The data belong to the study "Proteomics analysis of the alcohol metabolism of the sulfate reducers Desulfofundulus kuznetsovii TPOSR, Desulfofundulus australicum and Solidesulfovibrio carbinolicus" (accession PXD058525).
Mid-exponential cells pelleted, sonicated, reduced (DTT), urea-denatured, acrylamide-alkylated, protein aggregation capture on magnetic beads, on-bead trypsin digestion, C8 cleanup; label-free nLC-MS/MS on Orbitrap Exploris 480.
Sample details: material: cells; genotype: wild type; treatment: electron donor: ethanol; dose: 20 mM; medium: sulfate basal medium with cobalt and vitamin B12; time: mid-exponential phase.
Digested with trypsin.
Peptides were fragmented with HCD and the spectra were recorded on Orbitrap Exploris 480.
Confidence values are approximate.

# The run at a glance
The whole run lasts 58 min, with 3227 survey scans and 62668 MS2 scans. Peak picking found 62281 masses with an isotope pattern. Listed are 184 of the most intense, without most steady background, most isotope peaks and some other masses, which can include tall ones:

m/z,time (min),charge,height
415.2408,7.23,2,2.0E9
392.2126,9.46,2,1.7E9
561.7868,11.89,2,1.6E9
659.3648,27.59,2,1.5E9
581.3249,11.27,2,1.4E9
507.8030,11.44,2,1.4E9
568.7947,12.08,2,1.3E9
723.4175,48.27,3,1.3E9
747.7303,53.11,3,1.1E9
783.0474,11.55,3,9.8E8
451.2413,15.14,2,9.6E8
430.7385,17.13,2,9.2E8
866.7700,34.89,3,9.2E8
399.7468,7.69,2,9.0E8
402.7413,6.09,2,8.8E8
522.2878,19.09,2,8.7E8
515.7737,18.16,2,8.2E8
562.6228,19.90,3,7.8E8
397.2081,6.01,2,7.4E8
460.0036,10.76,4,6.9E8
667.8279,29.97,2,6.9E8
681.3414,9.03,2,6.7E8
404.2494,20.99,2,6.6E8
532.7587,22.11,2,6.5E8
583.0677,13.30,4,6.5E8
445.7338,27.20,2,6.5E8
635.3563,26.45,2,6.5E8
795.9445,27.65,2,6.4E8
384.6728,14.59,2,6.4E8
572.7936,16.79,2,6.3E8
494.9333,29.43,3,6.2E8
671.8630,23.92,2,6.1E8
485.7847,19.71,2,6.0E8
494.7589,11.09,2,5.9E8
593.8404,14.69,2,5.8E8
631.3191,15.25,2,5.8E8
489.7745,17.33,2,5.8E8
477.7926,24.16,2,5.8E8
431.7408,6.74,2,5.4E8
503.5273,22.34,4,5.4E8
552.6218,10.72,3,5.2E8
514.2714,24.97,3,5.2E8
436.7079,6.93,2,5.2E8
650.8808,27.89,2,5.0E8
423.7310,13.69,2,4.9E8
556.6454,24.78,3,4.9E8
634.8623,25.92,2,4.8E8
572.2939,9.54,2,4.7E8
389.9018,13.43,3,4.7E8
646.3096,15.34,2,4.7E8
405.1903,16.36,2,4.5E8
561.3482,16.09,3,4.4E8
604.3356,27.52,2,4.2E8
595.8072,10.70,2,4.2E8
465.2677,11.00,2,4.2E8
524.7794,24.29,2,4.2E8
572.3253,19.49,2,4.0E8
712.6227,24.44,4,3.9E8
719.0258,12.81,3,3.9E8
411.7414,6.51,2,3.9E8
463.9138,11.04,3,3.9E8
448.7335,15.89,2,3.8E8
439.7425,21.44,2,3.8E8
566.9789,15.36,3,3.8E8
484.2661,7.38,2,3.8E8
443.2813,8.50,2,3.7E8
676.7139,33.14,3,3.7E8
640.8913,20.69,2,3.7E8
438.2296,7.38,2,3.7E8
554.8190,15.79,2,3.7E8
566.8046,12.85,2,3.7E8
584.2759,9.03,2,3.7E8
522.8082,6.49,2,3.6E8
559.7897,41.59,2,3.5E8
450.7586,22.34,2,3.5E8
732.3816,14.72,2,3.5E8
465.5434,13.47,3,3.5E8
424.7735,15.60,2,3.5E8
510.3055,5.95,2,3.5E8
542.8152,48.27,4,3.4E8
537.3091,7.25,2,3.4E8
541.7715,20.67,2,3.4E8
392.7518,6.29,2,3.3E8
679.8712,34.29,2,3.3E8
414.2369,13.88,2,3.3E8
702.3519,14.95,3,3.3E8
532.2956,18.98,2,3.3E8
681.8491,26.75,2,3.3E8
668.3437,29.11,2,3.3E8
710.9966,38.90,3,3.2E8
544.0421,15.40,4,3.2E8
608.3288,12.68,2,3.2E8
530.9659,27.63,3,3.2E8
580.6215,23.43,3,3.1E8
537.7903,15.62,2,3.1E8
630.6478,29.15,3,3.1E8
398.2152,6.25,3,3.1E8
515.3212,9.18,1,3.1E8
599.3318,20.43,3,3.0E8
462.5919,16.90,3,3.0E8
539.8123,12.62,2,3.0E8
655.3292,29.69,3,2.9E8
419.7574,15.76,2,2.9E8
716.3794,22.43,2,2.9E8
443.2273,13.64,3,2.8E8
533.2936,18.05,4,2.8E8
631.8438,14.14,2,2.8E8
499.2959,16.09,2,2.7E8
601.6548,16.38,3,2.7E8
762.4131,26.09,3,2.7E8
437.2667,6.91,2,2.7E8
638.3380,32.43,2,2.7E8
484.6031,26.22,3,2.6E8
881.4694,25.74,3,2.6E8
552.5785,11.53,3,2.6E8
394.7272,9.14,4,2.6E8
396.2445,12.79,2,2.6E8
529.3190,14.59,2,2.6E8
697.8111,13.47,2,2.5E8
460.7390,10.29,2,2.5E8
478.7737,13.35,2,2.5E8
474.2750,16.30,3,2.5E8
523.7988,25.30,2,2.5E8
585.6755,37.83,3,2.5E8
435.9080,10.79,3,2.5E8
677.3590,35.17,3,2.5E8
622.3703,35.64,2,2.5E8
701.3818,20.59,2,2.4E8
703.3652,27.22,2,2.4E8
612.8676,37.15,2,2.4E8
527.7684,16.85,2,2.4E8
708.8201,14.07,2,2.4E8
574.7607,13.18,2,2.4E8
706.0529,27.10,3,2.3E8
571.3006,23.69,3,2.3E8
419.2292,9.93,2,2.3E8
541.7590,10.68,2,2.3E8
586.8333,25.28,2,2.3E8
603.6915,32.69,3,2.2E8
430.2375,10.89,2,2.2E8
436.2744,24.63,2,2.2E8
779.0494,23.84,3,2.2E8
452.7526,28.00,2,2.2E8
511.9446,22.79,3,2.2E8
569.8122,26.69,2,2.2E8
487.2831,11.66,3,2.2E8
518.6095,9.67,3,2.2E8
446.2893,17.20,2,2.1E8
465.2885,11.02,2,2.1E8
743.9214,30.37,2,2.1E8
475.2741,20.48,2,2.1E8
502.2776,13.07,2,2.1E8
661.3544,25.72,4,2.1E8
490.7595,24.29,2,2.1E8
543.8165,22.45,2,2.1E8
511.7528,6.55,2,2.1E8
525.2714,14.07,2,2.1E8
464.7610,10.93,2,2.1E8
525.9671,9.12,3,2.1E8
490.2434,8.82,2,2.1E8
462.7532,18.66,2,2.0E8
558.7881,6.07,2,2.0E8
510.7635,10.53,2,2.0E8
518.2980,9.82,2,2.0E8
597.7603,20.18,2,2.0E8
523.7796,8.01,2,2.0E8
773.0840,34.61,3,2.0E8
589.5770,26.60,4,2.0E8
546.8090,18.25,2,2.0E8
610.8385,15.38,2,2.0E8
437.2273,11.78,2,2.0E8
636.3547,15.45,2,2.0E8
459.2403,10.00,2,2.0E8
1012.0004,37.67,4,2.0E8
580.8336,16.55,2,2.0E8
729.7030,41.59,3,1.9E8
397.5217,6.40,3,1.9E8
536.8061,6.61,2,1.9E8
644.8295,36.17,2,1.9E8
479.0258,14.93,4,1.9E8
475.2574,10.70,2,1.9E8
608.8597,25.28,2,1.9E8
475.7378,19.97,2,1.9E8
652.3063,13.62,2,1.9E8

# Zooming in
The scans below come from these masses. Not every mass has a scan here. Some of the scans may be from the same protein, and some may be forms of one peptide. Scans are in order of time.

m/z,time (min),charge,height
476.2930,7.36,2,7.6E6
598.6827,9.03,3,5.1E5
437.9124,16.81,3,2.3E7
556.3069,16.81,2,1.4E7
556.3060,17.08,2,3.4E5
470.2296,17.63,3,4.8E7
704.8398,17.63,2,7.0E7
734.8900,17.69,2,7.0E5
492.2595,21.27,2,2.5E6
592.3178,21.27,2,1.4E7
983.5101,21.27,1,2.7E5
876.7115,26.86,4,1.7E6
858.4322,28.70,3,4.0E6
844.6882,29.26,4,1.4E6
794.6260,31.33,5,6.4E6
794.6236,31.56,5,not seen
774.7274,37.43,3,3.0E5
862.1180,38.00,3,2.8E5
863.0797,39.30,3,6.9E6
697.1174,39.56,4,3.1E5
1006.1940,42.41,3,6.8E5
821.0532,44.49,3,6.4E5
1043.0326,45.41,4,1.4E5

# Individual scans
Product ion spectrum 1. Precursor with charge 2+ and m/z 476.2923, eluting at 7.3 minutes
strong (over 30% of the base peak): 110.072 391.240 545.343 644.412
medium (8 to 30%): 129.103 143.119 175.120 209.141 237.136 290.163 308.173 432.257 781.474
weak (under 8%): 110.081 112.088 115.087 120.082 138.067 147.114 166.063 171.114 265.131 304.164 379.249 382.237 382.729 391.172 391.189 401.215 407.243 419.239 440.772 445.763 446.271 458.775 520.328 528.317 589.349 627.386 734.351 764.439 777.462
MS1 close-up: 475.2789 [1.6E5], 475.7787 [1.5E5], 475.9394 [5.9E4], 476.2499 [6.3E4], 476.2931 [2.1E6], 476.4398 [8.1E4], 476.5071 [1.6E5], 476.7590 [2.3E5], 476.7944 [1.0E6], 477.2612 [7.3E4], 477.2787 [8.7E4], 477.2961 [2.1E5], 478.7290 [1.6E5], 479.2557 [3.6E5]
Proposed peptide: AVHVIKER
Est. probability: 99%
From: Trigger factor (tig, A0A4P6HLQ3, Solidesulfovibrio carbinolicus)
Explained peaks:
* 110.072 = Imm-H
* 112.088 = Imm-R-NH3
* 143.119 = a2
* 171.114 = b2
* 175.120 = y1
* 209.141 = VH-CO internal
* 237.136 = VH internal
* 290.163 = b3-H2O
* 304.164 = y2
* 308.173 = b3
* 379.249 = a4
* 382.237 = y6-H2O++
* 382.729 = y6-NH3++
* 391.240 = y6++
* 407.243 = b4
* 432.257 = y3
* 440.772 = y7++
* 520.328 = b5
* 528.317 = y4-NH3
* 545.343 = y4
* 627.386 = y5-NH3
* 644.412 = y5
* 764.439 = y6-NH3
* 777.462 = b7
* 781.474 = y6

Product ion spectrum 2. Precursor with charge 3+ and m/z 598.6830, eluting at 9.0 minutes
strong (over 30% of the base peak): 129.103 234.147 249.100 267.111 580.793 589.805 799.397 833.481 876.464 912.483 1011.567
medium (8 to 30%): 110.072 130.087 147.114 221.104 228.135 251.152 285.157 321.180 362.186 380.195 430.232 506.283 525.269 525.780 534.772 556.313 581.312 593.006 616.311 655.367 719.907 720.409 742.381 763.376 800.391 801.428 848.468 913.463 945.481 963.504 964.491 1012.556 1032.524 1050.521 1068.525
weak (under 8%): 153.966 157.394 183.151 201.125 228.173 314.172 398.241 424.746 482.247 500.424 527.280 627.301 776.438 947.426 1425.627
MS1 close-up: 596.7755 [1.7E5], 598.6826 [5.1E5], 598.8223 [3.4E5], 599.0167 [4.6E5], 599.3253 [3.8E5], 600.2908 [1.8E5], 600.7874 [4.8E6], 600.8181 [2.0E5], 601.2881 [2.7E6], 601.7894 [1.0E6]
Proposed peptide: KNLAEVKPLSENRPAK
Est. probability: 99%
From: Trigger factor (tig, A0A4P6HLQ3, Solidesulfovibrio carbinolicus)
Explained peaks:
* 129.103 = y1-H2O
* 130.087 = y1-NH3
* 147.114 = y1
* 201.125 = y2-NH3
* 506.283 = y9++
* 556.313 = b5
* 593.006 = prec-NH3+++
* 655.367 = b6
* 719.907 = y13++
* 720.409 = y13++ isotope
* 776.438 = y14++
* 801.428 = y7
* 833.481 = y15++
* 1011.567 = y9
Looks chimeric with: KTRDDFLSSK, 2+, precursor 598.82. Ions: y2 234.147, y3 321.180, b5 616.311, b6 763.376, b7 876.464

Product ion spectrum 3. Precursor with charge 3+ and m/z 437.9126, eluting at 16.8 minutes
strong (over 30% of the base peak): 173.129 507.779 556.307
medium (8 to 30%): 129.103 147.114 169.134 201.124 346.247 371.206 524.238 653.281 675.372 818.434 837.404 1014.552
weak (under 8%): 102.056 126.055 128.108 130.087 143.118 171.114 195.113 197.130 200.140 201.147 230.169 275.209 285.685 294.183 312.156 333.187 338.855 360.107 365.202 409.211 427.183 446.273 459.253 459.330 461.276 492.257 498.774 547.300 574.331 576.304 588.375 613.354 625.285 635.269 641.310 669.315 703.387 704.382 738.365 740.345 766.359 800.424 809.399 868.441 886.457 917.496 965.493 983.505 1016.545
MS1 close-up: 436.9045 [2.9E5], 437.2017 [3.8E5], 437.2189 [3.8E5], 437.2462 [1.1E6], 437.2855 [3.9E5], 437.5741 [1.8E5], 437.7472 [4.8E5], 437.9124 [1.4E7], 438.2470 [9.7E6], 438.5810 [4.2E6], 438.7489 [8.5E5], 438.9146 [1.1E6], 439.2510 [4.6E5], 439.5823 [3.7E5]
Proposed peptide: SLPPVDDELAKK
Est. probability: 99%
From: Trigger factor (tig, A0A4P6HLQ3, Solidesulfovibrio carbinolicus)
Explained peaks:
* 102.056 = Imm-E
* 129.103 = y1-H2O
* 130.087 = y1-NH3
* 147.114 = y1
* 169.134 = PV-CO internal
* 173.129 = a2
* 195.113 = PP internal
* 197.130 = PV internal
* 200.140 = AK internal
* 201.124 = b2
* 230.169 = y4++
* 275.209 = y2
* 285.685 = y5-H2O++
* 294.183 = PPV internal
* 312.156 = PVD internal
* 338.855 = y9+++
* 346.247 = y3
* 360.107 = DDE internal
* 371.206 = y10+++
* 409.211 = PPVD internal
* 427.183 = PVDD internal
* 459.253 = y8++
* 459.330 = y4
* 498.774 = y9-H2O++
* 507.779 = y9++
* 524.238 = PPVDD internal
* 547.300 = y10-H2O++
* 556.307 = y10++
* 588.375 = y5
* 653.281 = PPVDDE internal
* 669.315 = PVDDEL internal
* 800.424 = y7-H2O
* 818.434 = y7
* 917.496 = y8
* 1014.552 = y9

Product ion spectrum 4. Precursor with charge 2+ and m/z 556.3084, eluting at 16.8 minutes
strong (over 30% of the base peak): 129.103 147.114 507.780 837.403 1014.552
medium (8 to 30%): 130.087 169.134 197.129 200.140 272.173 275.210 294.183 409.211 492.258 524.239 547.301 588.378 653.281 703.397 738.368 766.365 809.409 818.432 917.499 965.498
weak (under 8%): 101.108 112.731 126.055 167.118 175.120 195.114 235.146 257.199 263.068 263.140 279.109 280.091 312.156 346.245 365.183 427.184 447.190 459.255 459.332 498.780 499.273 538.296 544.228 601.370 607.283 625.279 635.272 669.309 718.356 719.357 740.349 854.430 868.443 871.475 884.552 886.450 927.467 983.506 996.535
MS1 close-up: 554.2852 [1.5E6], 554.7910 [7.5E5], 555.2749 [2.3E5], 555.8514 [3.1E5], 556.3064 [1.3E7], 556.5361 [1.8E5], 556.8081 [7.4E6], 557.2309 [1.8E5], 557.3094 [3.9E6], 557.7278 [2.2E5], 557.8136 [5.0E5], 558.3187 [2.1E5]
Compared with scan 3, this peptide measures about 200.11 Da lighter. The two peak together, so the shorter may have broken off the longer in the ion source. Recurring here: that scan's y3, y4, y5, y7, y8, y8++, y9 and y9++.
Proposed peptide: PPVDDELAKK
Est. probability: 99%
From: Trigger factor (tig, A0A4P6HLQ3, Solidesulfovibrio carbinolicus)
Explained peaks:
* 101.108 = Imm-K
* 129.103 = y1-H2O
* 130.087 = y1-NH3
* 147.114 = y1
* 167.118 = a2
* 169.134 = PV-CO internal
* 195.114 = b2
* 197.129 = PV internal
* 200.140 = AK internal
* 257.199 = y2-H2O
* 275.210 = y2
* 294.183 = b3
* 312.156 = PVD internal
* 346.245 = y3
* 409.211 = b4
* 427.184 = PVDD internal
* 459.255 = y8++
* 459.332 = y4
* 498.780 = y9-H2O++
* 507.780 = y9++
* 524.239 = b5
* 547.301 = prec-H2O++
* 588.378 = y5
* 635.272 = b6-H2O
* 653.281 = b6
* 669.309 = PVDDEL internal
* 703.397 = y6
* 738.368 = a7
* 766.365 = b7
* 809.409 = a8
* 818.432 = y7
* 837.403 = b8
* 917.499 = y8
* 965.498 = b9
* 996.535 = y9-H2O
* 1014.552 = y9

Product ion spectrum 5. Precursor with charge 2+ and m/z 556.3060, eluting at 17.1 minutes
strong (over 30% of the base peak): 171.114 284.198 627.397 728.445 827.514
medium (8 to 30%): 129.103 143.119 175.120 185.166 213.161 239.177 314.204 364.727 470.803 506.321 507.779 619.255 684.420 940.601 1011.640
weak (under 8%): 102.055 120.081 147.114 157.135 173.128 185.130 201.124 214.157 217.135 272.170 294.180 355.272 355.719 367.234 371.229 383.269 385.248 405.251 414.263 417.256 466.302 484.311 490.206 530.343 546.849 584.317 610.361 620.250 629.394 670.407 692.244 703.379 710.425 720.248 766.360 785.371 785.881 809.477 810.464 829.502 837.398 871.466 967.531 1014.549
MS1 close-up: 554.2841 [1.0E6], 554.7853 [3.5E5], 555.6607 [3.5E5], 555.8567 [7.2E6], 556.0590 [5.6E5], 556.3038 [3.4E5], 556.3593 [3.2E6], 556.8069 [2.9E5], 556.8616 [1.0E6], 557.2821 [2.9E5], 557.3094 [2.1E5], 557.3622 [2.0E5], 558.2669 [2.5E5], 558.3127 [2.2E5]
Proposed peptide: PPVDDELAKK
Est. probability: 45%
From: Trigger factor (tig, A0A4P6HLQ3, Solidesulfovibrio carbinolicus), if the peptide is right
Explained peaks:
* 102.055 = Imm-E
* 129.103 = y1-H2O
* 147.114 = y1
* 294.180 = b3
* 507.779 = y9++
* 766.360 = b7
* 837.398 = b8
* 1014.549 = y9

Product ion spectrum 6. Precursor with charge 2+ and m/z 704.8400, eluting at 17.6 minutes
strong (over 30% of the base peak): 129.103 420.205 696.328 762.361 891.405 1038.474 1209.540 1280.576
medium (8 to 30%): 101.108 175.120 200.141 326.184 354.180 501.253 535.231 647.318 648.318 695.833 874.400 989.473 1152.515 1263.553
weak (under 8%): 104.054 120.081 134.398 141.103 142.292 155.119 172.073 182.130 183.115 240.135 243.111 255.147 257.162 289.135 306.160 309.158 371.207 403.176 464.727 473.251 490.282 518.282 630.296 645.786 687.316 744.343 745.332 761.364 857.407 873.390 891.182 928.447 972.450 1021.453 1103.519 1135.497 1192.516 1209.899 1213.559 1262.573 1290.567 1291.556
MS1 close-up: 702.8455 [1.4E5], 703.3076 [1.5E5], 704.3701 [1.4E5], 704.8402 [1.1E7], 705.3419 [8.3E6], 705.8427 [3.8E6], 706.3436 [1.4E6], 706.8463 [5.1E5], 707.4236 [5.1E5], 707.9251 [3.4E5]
Proposed peptide: KAGNFENLDNMR
Est. probability: 99%
From: Trigger factor (tig, A0A4P6HLQ3, Solidesulfovibrio carbinolicus)
Explained peaks:
* 101.108 = a1
* 104.054 = Imm-M
* 120.081 = Imm-F
* 172.073 = GN internal
* 175.120 = y1
* 182.130 = b2-H2O
* 183.115 = b2-NH3
* 200.141 = b2
* 240.135 = b3-NH3
* 243.111 = AGN internal
* 257.162 = b3
* 289.135 = y2-NH3
* 306.160 = y2
* 354.180 = b4-NH3
* 371.207 = b4
* 403.176 = y3-NH3
* 420.205 = y3
* 501.253 = b5-NH3
* 535.231 = y4
* 630.296 = b6-NH3
* 647.318 = b6
* 648.318 = y5
* 695.833 = prec-H2O++
* 696.328 = prec-NH3++
* 744.343 = b7-NH3
* 745.332 = y6-NH3
* 761.364 = b7
* 762.361 = y6
* 873.390 = y7-H2O
* 891.405 = y7
* 972.450 = b9-NH3
* 989.473 = b9
* 1021.453 = y8-NH3
* 1038.474 = y8
* 1103.519 = b10
* 1135.497 = y9-NH3
* 1152.515 = y9
* 1192.516 = y10-NH3
* 1209.540 = y10
* 1262.573 = y11-H2O
* 1263.553 = y11-NH3
* 1280.576 = y11

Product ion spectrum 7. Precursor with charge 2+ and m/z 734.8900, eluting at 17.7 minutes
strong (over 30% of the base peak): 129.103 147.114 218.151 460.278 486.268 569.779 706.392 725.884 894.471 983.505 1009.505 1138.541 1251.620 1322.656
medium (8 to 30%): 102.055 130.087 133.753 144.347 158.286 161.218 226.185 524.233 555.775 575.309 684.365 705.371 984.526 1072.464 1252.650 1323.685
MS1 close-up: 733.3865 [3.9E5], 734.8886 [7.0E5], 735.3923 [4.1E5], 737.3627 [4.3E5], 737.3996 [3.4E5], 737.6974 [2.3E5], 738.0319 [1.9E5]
Proposed peptide: ERSLPPVDDELAK
Est. probability: 99%
From: Trigger factor (tig, A0A4P6HLQ3, Solidesulfovibrio carbinolicus)
Explained peaks:
* 102.055 = a1
* 129.103 = y1-H2O
* 130.087 = y1-NH3
* 147.114 = y1
* 218.151 = y2
* 460.278 = y4
* 486.268 = b4
* 524.233 = PPVDD internal
* 569.779 = b10++
* 575.309 = y5
* 725.884 = prec-H2O++
* 894.471 = b8
* 983.505 = y9
* 1009.505 = b9
* 1138.541 = b10
* 1251.620 = b11
* 1322.656 = b12

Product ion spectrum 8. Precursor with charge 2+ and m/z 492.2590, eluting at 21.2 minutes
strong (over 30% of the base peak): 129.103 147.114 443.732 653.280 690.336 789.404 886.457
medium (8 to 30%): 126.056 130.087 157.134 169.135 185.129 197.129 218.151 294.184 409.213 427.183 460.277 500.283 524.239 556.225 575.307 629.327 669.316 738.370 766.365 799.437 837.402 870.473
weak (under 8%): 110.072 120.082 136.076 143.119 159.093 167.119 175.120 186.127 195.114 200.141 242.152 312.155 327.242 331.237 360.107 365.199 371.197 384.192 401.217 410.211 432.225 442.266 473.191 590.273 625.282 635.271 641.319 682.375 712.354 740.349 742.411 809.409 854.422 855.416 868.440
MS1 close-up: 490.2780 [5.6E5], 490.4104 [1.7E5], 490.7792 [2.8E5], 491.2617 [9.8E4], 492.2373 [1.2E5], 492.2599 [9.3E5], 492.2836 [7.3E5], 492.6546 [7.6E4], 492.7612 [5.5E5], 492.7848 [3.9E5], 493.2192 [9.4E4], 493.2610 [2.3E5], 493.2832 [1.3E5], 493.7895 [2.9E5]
Compared with scan 4, this peptide measures about 128.10 Da lighter. Recurring here: that scan's b2, b3, b4, b5, b6, b7, b8 and y1. Shifted by that mass: that scan's y3 to 218.151 (y2 here), y4 to 331.237 (y3 here), y5 to 460.277 (y4 here), y6 to 575.307 (y5 here), y7 to 690.336 (y6 here).
Proposed peptide: PPVDDELAK
Est. probability: 99%
From: Trigger factor (tig, A0A4P6HLQ3, Solidesulfovibrio carbinolicus)
Explained peaks:
* 129.103 = y1-H2O
* 130.087 = y1-NH3
* 147.114 = y1
* 157.134 = LA-CO internal
* 167.119 = a2
* 169.135 = PV-CO internal
* 185.129 = LA internal
* 195.114 = b2
* 197.129 = PV internal
* 200.141 = y2-H2O
* 218.151 = y2
* 294.184 = b3
* 312.155 = PVD internal
* 331.237 = y3
* 360.107 = DDE internal
* 409.213 = b4
* 427.183 = PVDD internal
* 442.266 = y4-H2O
* 443.732 = y8++
* 460.277 = y4
* 473.191 = DDEL internal
* 524.239 = b5
* 556.225 = PVDDE internal
* 575.307 = y5
* 625.282 = a6
* 635.271 = b6-H2O
* 653.280 = b6
* 669.316 = PVDDEL internal
* 690.336 = y6
* 738.370 = a7
* 766.365 = b7
* 789.404 = y7
* 809.409 = a8
* 837.402 = b8
* 868.440 = y8-H2O
* 886.457 = y8

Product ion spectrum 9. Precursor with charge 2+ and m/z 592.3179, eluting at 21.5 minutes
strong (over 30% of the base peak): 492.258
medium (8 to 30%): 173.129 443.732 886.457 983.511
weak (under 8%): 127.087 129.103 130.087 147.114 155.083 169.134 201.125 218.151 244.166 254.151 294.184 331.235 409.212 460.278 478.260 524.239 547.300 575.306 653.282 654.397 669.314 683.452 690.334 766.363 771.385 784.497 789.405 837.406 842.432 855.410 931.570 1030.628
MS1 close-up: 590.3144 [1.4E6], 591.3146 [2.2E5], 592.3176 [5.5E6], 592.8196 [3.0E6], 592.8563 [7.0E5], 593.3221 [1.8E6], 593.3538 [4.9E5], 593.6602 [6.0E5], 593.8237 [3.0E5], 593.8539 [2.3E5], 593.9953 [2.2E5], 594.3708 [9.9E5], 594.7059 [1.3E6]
Against scan 3, this peptide measures about 128.09 Da lighter. The peaks in common include scan 3's b2 and y1. Moved by the same mass: that scan's y3 to 218.151 (y2 here), y4 to 331.235 (y3 here), y5 to 460.278 (y4 here), y7 to 690.334 (y6 here), y8 to 789.405 (y7 here).
Proposed peptide: SLPPVDDELAK
Est. probability: 99%
From: Trigger factor (tig, A0A4P6HLQ3, Solidesulfovibrio carbinolicus)
Explained peaks:
* 129.103 = y1-H2O
* 130.087 = y1-NH3
* 147.114 = y1
* 173.129 = a2
* 201.125 = b2
* 218.151 = y2
* 294.184 = PPV internal
* 331.235 = y3
* 409.212 = PPVD internal
* 443.732 = y8++
* 460.278 = y4
* 492.258 = y9++
* 524.239 = PPVDD internal
* 575.306 = y5
* 653.282 = PPVDDE internal
* 669.314 = PVDDEL internal
* 690.334 = y6
* 771.385 = y7-H2O
* 789.405 = y7
* 886.457 = y8
* 983.511 = y9

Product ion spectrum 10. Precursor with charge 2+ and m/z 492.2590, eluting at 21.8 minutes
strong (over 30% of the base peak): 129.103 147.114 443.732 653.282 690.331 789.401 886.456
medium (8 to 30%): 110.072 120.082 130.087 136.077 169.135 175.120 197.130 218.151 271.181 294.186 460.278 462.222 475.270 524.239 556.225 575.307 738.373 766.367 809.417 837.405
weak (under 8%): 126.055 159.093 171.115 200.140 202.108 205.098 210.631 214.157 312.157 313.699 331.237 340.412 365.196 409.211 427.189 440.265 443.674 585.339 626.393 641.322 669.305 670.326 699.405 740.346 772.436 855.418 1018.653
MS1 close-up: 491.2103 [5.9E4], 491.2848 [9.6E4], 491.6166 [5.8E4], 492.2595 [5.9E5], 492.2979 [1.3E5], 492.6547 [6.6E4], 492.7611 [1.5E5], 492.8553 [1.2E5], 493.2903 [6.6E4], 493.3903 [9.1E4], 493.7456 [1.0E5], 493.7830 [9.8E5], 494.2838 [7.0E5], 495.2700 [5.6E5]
The same precursor as scan 8. Recurring here: that scan's y2, y3, y4, y5, y6, y7, y8 and y8++.
Proposed peptide: PPVDDELAK
Est. probability: 99%
From: Trigger factor (tig, A0A4P6HLQ3, Solidesulfovibrio carbinolicus)
Explained peaks:
* 129.103 = y1-H2O
* 130.087 = y1-NH3
* 147.114 = y1
* 169.135 = PV-CO internal
* 197.130 = PV internal
* 200.140 = y2-H2O
* 218.151 = y2
* 294.186 = b3
* 312.157 = PVD internal
* 331.237 = y3
* 409.211 = b4
* 443.732 = y8++
* 460.278 = y4
* 524.239 = b5
* 556.225 = PVDDE internal
* 575.307 = y5
* 653.282 = b6
* 690.331 = y6
* 738.373 = a7
* 766.367 = b7
* 789.401 = y7
* 837.405 = b8
* 886.456 = y8

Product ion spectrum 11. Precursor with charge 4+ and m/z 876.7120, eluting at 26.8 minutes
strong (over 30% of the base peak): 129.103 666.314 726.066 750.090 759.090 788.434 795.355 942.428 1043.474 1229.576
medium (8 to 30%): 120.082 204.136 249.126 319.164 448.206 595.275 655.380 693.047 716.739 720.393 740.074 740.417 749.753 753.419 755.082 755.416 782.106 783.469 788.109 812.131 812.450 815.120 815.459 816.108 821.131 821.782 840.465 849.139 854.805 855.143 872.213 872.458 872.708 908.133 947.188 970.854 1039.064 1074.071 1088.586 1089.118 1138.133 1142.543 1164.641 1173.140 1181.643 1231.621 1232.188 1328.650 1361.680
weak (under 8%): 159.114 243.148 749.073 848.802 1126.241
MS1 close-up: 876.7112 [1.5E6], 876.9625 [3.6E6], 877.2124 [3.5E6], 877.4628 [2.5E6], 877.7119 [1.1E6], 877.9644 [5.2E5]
Proposed peptide: KNLAEVKPLSENRPAKDGEVVSVTFEAFEDGK
Est. probability: 99%
From: Trigger factor (tig, A0A4P6HLQ3, Solidesulfovibrio carbinolicus)
Explained peaks:
* 120.082 = Imm-F
* 129.103 = y1-H2O
* 204.136 = y2
* 243.148 = b2
* 249.126 = TF internal
* 319.164 = y3
* 448.206 = y4
* 595.275 = y5
* 655.380 = b6
* 666.314 = y6
* 693.047 = b19+++
* 726.066 = b20+++
* 740.417 = b13++
* 759.090 = b21+++
* 783.469 = b7
* 788.109 = b22+++
* 795.355 = y7
* 815.459 = b15-H2O++
* 821.131 = b23+++
* 854.805 = b24+++
* 855.143 = b24+++ isotope
* 872.213 = prec-H2O++++
* 872.458 = prec-NH3++++
* 872.708 = prec-NH3++++ isotope
* 942.428 = y8
* 1039.064 = b19++
* 1043.474 = y9
* 1088.586 = b20++
* 1138.133 = b21++
* 1142.543 = y10
* 1173.140 = b22-NH3++
* 1181.643 = b22++
* 1229.576 = y11
* 1328.650 = y12

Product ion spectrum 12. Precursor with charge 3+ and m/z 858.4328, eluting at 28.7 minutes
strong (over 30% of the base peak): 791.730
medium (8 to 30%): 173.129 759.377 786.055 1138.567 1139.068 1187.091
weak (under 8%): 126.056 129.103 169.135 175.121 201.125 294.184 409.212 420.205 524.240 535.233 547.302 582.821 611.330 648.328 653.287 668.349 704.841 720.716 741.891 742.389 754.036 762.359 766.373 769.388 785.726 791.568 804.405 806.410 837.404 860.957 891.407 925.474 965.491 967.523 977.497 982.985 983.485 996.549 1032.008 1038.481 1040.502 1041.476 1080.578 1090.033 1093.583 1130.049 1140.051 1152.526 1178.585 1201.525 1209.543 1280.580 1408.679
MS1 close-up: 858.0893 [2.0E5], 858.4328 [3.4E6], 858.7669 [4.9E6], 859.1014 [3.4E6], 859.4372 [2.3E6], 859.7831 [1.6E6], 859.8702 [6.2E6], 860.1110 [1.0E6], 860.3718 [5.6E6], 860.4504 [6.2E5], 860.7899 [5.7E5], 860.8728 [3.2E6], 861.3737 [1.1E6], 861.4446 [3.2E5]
Relative to scan 6, this peptide measures about 1164.61 Da heavier. The peaks in common include scan 6's y4, y5, y6, y7, y8, y9, y10 and y11.
Proposed peptide: SLPPVDDELAKKAGNFENLDNMR
Est. probability: 99%
From: Trigger factor (tig, A0A4P6HLQ3, Solidesulfovibrio carbinolicus)
Explained peaks:
* 173.129 = a2
* 175.121 = y1
* 201.125 = b2
* 294.184 = PPV internal
* 409.212 = PPVD internal
* 420.205 = y3
* 524.240 = PPVDD internal
* 535.233 = y4
* 648.328 = y5
* 653.287 = PPVDDE internal
* 704.841 = y12++
* 759.377 = y20+++
* 762.359 = y6
* 791.730 = y21+++
* 804.405 = y14++
* 860.957 = y15++
* 891.407 = y7
* 925.474 = y16++
* 982.985 = y17++
* 983.485 = y17++ isotope
* 1038.481 = y8
* 1040.502 = y18++
* 1090.033 = y19++
* 1130.049 = y20-NH3++
* 1138.567 = y20++
* 1139.068 = y20++ isotope
* 1152.526 = y9
* 1178.585 = y21-NH3++
* 1187.091 = y21++
* 1209.543 = y10
* 1280.580 = y11
* 1408.679 = y12

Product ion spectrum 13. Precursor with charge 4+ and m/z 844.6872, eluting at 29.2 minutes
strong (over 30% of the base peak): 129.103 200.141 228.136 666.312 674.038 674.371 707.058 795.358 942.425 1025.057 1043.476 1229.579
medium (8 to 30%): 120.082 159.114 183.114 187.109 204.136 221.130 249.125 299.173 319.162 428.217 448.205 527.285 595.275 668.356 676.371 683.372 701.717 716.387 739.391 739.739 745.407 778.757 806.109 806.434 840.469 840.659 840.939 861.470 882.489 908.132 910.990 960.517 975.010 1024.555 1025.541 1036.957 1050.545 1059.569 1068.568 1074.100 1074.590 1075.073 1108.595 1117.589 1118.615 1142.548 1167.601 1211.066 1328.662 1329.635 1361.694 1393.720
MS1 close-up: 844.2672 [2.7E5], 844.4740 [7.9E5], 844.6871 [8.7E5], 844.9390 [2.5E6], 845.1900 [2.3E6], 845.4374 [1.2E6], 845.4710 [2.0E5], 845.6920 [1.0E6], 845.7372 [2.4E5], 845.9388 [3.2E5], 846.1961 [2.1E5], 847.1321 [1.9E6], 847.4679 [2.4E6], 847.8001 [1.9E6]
Relative to scan 11, this peptide measures about 128.10 Da lighter. Recurring here: that scan's y5, y6, y7, y8, y9, y10, y11 and y12. Moved by the same mass, divided by the ion's charge: that scan's b6 to 527.285 (b5 here), b13++ to 676.371 (b12++ here), b19++ to 975.010 (b18++ here), b20++ to 1024.555 (b19++ here), b20+++ to 683.372 (b19+++ here).
Proposed peptide: NLAEVKPLSENRPAKDGEVVSVTFEAFEDGK
Est. probability: 99%
From: Trigger factor (tig, A0A4P6HLQ3, Solidesulfovibrio carbinolicus)
Explained peaks:
* 120.082 = Imm-F
* 129.103 = y1-H2O
* 187.109 = y2-NH3
* 200.141 = a2
* 204.136 = y2
* 221.130 = TF-CO internal
* 228.136 = b2
* 249.125 = TF internal
* 299.173 = b3
* 319.162 = y3
* 428.217 = b4
* 448.205 = y4
* 527.285 = b5
* 595.275 = y5
* 666.312 = y6
* 676.371 = b12++
* 683.372 = b19+++
* 716.387 = b20+++
* 745.407 = b21+++
* 795.358 = y7
* 942.425 = y8
* 975.010 = b18++
* 1024.555 = b19++
* 1025.057 = b19++ isotope
* 1043.476 = y9
* 1074.100 = b20++
* 1108.595 = b21-H2O++
* 1117.589 = b21++
* 1142.548 = y10
* 1229.579 = y11
* 1328.662 = y12

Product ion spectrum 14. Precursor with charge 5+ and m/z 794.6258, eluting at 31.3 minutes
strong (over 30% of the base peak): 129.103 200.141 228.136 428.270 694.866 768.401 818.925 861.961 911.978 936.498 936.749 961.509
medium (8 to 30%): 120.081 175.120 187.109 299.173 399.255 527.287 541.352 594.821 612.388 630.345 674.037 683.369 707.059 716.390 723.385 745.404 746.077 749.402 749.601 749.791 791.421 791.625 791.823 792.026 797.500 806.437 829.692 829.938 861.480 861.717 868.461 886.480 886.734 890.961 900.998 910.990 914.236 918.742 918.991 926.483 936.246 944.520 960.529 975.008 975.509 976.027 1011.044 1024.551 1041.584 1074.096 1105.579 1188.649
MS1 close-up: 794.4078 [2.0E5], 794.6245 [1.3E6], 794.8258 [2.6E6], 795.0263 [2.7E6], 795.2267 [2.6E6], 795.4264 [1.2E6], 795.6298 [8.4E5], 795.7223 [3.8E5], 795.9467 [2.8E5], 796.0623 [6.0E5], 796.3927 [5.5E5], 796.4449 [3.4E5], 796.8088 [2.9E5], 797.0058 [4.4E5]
Compared with scan 13, the neutral mass is about 593.37 Da heavier. Shared peaks include that scan's b3, b5, b18++, b19++, b19+++, b20++, b20+++ and b21+++. Moved by the same mass: scan 13's y2 to 797.500 (y8 here), y4 to 1041.584 (y10 here), y5 to 1188.649 (y11 here).
Proposed peptide: NLAEVKPLSENRPAKDGEVVSVTFEAFEDGKAIPGVR
Est. probability: 99%
From: Trigger factor (tig, A0A4P6HLQ3, Solidesulfovibrio carbinolicus)
Explained peaks:
* 120.081 = Imm-F
* 175.120 = y1
* 187.109 = VS internal
* 200.141 = a2
* 228.136 = b2
* 299.173 = b3
* 399.255 = y8++
* 428.270 = y4
* 527.287 = b5
* 541.352 = y5
* 594.821 = y11++
* 612.388 = y6
* 630.345 = y12++
* 683.369 = b19+++
* 694.866 = y13++
* 716.390 = b20+++
* 745.404 = b21+++
* 768.401 = y14++
* 797.500 = y8
* 818.925 = y15++
* 868.461 = y16++
* 911.978 = y17++
* 961.509 = y18++
* 975.008 = b18++
* 975.509 = b18++ isotope
* 1011.044 = y19++
* 1024.551 = b19++
* 1041.584 = y10
* 1074.096 = b20++
* 1105.579 = y31+++
* 1188.649 = y11

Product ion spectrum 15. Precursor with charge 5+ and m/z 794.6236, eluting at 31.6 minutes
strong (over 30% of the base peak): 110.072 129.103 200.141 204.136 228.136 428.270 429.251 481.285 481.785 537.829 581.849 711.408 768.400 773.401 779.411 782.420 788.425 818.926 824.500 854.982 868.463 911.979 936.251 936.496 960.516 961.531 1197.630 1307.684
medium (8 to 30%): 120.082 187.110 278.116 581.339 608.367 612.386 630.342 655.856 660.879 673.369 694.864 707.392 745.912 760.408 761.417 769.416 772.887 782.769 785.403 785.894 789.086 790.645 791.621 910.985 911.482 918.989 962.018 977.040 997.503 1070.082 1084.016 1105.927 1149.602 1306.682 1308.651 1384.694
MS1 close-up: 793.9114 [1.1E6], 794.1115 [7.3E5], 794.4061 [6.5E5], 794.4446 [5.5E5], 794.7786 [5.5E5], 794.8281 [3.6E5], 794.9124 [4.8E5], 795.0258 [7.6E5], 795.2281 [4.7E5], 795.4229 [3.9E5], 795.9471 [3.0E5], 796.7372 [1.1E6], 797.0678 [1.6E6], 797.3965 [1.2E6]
The same precursor as scan 14 and at about the same time. The peaks in common include scan 14's y4, y6, y12++, y13++, y14++, y15++, y16++ and y17++.
Proposed peptide: NLAEVKPLSENRPAKDGEVVSVTFEAFEDGKAIPGVR
Est. probability: 90%
From: Trigger factor (tig, A0A4P6HLQ3, Solidesulfovibrio carbinolicus)
Explained peaks:
* 120.082 = Imm-F
* 200.141 = a2
* 228.136 = b2
* 428.270 = y4
* 612.386 = y6
* 630.342 = y12++
* 694.864 = y13++
* 760.408 = b14++
* 768.400 = y14++
* 818.926 = y15++
* 868.463 = y16++
* 911.979 = y17++
Looks chimeric with: GRDVGLIIHLSASTSLSPFPNAK, 3+, precursor 794.11. Ions: y4 429.251, y6 673.369, b8 824.500, y9 960.516

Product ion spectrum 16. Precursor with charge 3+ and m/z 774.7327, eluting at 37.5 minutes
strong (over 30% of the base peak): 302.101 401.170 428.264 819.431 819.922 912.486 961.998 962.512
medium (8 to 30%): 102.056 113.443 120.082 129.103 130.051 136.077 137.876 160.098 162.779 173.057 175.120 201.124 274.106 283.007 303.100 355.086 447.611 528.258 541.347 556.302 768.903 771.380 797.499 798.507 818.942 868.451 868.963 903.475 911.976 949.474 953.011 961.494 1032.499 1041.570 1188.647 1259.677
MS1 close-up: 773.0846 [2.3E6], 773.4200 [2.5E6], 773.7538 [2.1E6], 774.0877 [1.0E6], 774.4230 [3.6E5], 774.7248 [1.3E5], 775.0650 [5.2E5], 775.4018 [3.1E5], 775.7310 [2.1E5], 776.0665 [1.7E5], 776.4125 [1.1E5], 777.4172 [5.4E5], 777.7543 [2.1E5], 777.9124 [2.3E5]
Compared with scan 15, this peptide measures about 1646.91 Da lighter. Recurring here: scan 15's y4, y16++ and y17++.
Proposed peptide: DGEVVSVTFEAFEDGKAIPGVR
Est. probability: 99%
From: Trigger factor (tig, A0A4P6HLQ3, Solidesulfovibrio carbinolicus)
Explained peaks:
* 102.056 = Imm-E
* 120.082 = Imm-F
* 173.057 = b2
* 175.120 = y1
* 201.124 = VT internal
* 274.106 = a3
* 302.101 = b3
* 401.170 = b4
* 428.264 = y4
* 541.347 = y5
* 797.499 = y8
* 868.451 = y16++
* 903.475 = y17-NH3++
* 911.976 = y17++
* 953.011 = y18-NH3++
* 961.494 = y18++
* 1041.570 = y10
* 1188.647 = y11
* 1259.677 = y12

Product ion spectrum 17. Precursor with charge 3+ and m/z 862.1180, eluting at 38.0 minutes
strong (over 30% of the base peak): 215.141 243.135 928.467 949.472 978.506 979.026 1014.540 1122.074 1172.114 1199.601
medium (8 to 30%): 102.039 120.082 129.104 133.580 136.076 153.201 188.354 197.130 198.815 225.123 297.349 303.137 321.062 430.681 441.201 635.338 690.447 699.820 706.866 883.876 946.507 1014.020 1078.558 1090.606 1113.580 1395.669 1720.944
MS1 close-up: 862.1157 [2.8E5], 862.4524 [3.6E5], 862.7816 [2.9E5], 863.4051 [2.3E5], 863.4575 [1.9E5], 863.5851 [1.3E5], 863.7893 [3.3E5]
Proposed peptide: EIVSEATTDLINVHINEIM[+15.9949]GELK
Est. probability: 90%
From: Trigger factor (tig, A0A4P6HLQ3, Solidesulfovibrio carbinolicus)
Explained peaks:
* 129.104 = y1-H2O
* 215.141 = a2
* 225.123 = b2-H2O
* 243.135 = b2
* 706.866 = y12++
* 946.507 = y17-CH4SO++
* 949.472 = y8
* 978.506 = y17++
* 1014.020 = y18++
* 1078.558 = y19++
* 1122.074 = y20++
* 1199.601 = y10
* 1395.669 = y12-NH3

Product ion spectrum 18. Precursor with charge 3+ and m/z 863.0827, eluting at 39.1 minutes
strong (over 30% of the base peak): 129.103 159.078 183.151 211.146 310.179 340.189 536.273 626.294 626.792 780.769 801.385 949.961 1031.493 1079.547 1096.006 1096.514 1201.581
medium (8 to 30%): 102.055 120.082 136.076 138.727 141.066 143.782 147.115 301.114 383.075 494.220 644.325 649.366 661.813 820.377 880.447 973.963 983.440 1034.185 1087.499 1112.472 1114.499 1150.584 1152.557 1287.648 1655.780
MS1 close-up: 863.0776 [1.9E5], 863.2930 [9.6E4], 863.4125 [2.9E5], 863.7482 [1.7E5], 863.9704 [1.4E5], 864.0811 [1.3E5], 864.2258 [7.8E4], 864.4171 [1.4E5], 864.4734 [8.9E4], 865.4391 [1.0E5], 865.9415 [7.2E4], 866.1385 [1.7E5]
Proposed peptide: GEPLEYTFSFEHAPAFDLPEYK
Est. probability: 99%
From: Trigger factor (tig, A0A4P6HLQ3, Solidesulfovibrio carbinolicus)
Explained peaks:
* 102.055 = Imm-E
* 120.082 = Imm-F
* 129.103 = y1-H2O
* 136.076 = Imm-Y
* 147.115 = y1
* 159.078 = a2
* 183.151 = PL-CO internal
* 211.146 = PL internal
* 310.179 = y2
* 340.189 = EPL internal
* 536.273 = y4
* 644.325 = y11++
* 649.366 = y5
* 949.961 = y16++
* 1031.493 = y17++
* 1079.547 = y9
* 1087.499 = y18-NH3++
* 1096.006 = y18++
* 1096.514 = y18++ isotope
* 1150.584 = y10
* 1152.557 = y19++
* 1287.648 = y11

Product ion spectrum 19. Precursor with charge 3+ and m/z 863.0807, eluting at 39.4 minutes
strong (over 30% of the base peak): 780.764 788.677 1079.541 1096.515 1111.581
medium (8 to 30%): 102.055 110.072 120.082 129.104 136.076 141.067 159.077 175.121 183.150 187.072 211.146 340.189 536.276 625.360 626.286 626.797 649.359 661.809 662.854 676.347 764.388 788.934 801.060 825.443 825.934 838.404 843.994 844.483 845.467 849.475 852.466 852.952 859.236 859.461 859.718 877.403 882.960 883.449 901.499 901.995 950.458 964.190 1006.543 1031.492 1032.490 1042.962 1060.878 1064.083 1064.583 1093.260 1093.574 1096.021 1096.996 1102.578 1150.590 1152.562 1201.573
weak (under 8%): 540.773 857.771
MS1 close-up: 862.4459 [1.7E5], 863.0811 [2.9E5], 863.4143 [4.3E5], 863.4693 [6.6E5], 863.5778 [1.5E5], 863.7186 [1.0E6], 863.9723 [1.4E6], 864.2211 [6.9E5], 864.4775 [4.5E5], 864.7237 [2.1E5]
Same precursor as scan 18 and at about the same time. The peaks in common include scan 18's y4, y5, y9, y10, y17++, y18++ and y19++.
Proposed peptide: GEPLEYTFSFEHAPAFDLPEYK
Est. probability: 90%
From: Trigger factor (tig, A0A4P6HLQ3, Solidesulfovibrio carbinolicus)
Explained peaks:
* 102.055 = Imm-E
* 110.072 = Imm-H
* 120.082 = Imm-F
* 129.104 = y1-H2O
* 136.076 = Imm-Y
* 159.077 = a2
* 187.072 = b2
* 536.276 = y4
* 649.359 = y5
* 764.388 = y6
* 801.060 = y20+++
* 1031.492 = y17++
* 1079.541 = y9
* 1096.021 = y18++
* 1096.515 = y18++ isotope
* 1150.590 = y10
* 1152.562 = y19++

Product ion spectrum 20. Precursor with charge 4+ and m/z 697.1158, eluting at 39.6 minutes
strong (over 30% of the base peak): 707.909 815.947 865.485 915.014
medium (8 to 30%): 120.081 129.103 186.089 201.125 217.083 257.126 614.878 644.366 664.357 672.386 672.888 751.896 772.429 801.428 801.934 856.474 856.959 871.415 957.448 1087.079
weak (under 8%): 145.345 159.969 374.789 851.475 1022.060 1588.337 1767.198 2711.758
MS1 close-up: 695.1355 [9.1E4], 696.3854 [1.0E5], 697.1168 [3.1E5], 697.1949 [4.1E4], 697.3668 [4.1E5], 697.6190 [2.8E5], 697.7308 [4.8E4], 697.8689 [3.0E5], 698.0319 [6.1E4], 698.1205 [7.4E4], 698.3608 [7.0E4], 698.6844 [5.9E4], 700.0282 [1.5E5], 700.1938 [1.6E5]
Proposed peptide: GQAVEEEDVVVSEADIESVIERVRK
Est. probability: 90%
From: Trigger factor (tig, A0A4P6HLQ3, Solidesulfovibrio carbinolicus)
Explained peaks:
* 129.103 = y1-H2O
* 186.089 = b2
* 217.083 = SE internal
* 257.126 = b3
* 614.878 = y10++
* 672.386 = y11++
* 672.888 = y11++ isotope
* 707.909 = y12++
* 772.429 = y13++
* 815.947 = y14++
* 856.474 = y15-H2O++
* 856.959 = y15-NH3++
* 865.485 = y15++
* 915.014 = y16++
* 1022.060 = y18++

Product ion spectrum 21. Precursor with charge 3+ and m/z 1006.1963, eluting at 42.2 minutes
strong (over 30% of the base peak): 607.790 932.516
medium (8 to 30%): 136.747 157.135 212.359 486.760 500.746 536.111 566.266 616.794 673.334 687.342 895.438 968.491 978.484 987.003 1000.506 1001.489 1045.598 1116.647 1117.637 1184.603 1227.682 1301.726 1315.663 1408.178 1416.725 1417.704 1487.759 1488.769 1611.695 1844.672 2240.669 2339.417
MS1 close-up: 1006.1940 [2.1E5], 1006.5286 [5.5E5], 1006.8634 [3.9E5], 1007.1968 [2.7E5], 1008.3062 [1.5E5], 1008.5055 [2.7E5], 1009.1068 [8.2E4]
Proposed peptide: AIPGVRAENFEMTLGEGQALPAFEELVK
Est. probability: 90%
From: Trigger factor (tig, A0A4P6HLQ3, Solidesulfovibrio carbinolicus)
Explained peaks:
* 157.135 = a2
* 687.342 = PAFEEL internal
* 932.516 = y8
* 1000.506 = prec-NH3+++
* 1045.598 = y9
* 1116.647 = y10
* 1184.603 = b11
* 1227.682 = y11-NH3
* 1301.726 = y12
* 1315.663 = b12
* 1408.178 = y26-NH3++
* 1416.725 = y26++
* 1487.759 = y14
* 1488.769 = y14 isotope

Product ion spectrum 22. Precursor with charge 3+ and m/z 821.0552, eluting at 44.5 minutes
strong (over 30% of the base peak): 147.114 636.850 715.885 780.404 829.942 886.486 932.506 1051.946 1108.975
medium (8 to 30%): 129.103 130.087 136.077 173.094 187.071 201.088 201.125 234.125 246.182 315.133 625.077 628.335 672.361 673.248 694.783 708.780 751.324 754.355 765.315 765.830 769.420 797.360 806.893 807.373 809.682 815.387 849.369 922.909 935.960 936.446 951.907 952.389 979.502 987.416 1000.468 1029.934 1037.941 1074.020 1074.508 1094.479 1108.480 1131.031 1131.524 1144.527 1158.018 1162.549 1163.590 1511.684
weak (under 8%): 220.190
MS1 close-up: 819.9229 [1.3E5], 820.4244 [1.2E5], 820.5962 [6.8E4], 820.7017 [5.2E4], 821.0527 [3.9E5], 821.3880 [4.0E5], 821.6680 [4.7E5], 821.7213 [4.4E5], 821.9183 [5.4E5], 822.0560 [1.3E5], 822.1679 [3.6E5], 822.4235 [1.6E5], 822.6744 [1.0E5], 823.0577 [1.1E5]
Proposed peptide: AENFEMTLGEGQALPAFEELVK with a potassium ion in place of a proton (+37.956 Da); the site is not settled
Est. probability: 40%
From: Trigger factor (tig, A0A4P6HLQ3, Solidesulfovibrio carbinolicus), if the peptide is right
Explained peaks:
* 129.103 = y1-H2O
* 130.087 = y1-NH3
* 147.114 = y1
* 173.094 = a2
* 201.088 = b2
* 246.182 = y2
* 315.133 = b3
* 715.885 = y13++
* 754.355 = y20+++
* 815.387 = prec-NH3+++
* 932.506 = y8
* 1000.468 = y18++
* 1074.020 = y19++
* 1131.031 = y20++
* 1131.524 = y20++ isotope

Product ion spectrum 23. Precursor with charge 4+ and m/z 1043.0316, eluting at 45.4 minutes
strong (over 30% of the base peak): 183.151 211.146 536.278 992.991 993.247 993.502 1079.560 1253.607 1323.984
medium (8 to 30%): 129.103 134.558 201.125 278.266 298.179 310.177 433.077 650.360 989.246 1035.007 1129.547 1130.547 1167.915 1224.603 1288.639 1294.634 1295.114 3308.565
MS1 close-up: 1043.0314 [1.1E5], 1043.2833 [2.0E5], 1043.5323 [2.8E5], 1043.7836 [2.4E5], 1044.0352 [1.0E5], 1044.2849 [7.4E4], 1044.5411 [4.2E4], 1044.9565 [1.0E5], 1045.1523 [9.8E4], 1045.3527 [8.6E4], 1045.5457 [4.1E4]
Compared with scan 18, this peptide measures about 1581.87 Da heavier. The peaks in common include that scan's y2, y4 and y9.
Proposed peptide: LSPLSGLDVSEAALTKGEPLEYTFSFEHAPAFDLPEYK
Est. probability: 60%
From: Trigger factor (tig, A0A4P6HLQ3, Solidesulfovibrio carbinolicus), if the peptide is right
Explained peaks:
* 129.103 = y1-H2O
* 201.125 = b2
* 298.179 = b3
* 310.177 = y2
* 536.278 = y4
* 1079.560 = y9
* 1129.547 = y30+++
* 1167.915 = y31+++
* 1224.603 = y33+++
* 1253.607 = y34+++

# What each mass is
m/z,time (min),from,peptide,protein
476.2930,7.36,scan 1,AVHVIKER,tig
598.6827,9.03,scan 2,KNLAEVKPLSENRPAK,tig
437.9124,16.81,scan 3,SLPPVDDELAKK,tig
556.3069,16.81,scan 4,PPVDDELAKK,tig
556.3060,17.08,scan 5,PPVDDELAKK (only a guess),"tig, if the peptide is right"
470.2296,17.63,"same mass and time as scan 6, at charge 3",KAGNFENLDNMR,tig
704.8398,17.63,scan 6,KAGNFENLDNMR,tig
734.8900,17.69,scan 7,ERSLPPVDDELAK,tig
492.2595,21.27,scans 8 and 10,PPVDDELAK,tig
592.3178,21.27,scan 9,SLPPVDDELAK,tig
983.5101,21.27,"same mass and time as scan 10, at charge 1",PPVDDELAK,tig
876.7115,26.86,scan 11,KNLAEVKPLSENRPAKDGEVVSVTFEAFEDGK,tig
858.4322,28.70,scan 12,SLPPVDDELAKKAGNFENLDNMR,tig
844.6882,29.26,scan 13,NLAEVKPLSENRPAKDGEVVSVTFEAFEDGK,tig
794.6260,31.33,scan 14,NLAEVKPLSENRPAKDGEVVSVTFEAFEDGKAIPGVR,tig
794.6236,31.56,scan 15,NLAEVKPLSENRPAKDGEVVSVTFEAFEDGKAIPGVR,tig
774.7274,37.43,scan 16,DGEVVSVTFEAFEDGKAIPGVR,tig
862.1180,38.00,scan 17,EIVSEATTDLINVHINEIM[+15.9949]GELK,tig
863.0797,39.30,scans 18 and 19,GEPLEYTFSFEHAPAFDLPEYK,tig
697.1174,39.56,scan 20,GQAVEEEDVVVSEADIESVIERVRK,tig
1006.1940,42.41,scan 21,AIPGVRAENFEMTLGEGQALPAFEELVK,tig
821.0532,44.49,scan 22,"AENFEMTLGEGQALPAFEELVK plus a potassium ion in place of a proton (+37.956 Da), site not determined (only a guess)","tig, if the peptide is right"
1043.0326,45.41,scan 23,LSPLSGLDVSEAALTKGEPLEYTFSFEHAPAFDLPEYK (uncertain),"tig, if the peptide is right"

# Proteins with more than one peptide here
- Scans 1, 2, 3, 4, 6, 7, 8, 9, 10, 11, 12, 13, 14, 15, 16, 17, 18, 19, 20 and 21: 17 peptides of Trigger factor (tig, A0A4P6HLQ3, Solidesulfovibrio carbinolicus). These scans cover residues 61-83, 100-205 and 238-268 of its 440 residues. Scans 5, 22 and 23 may belong here too.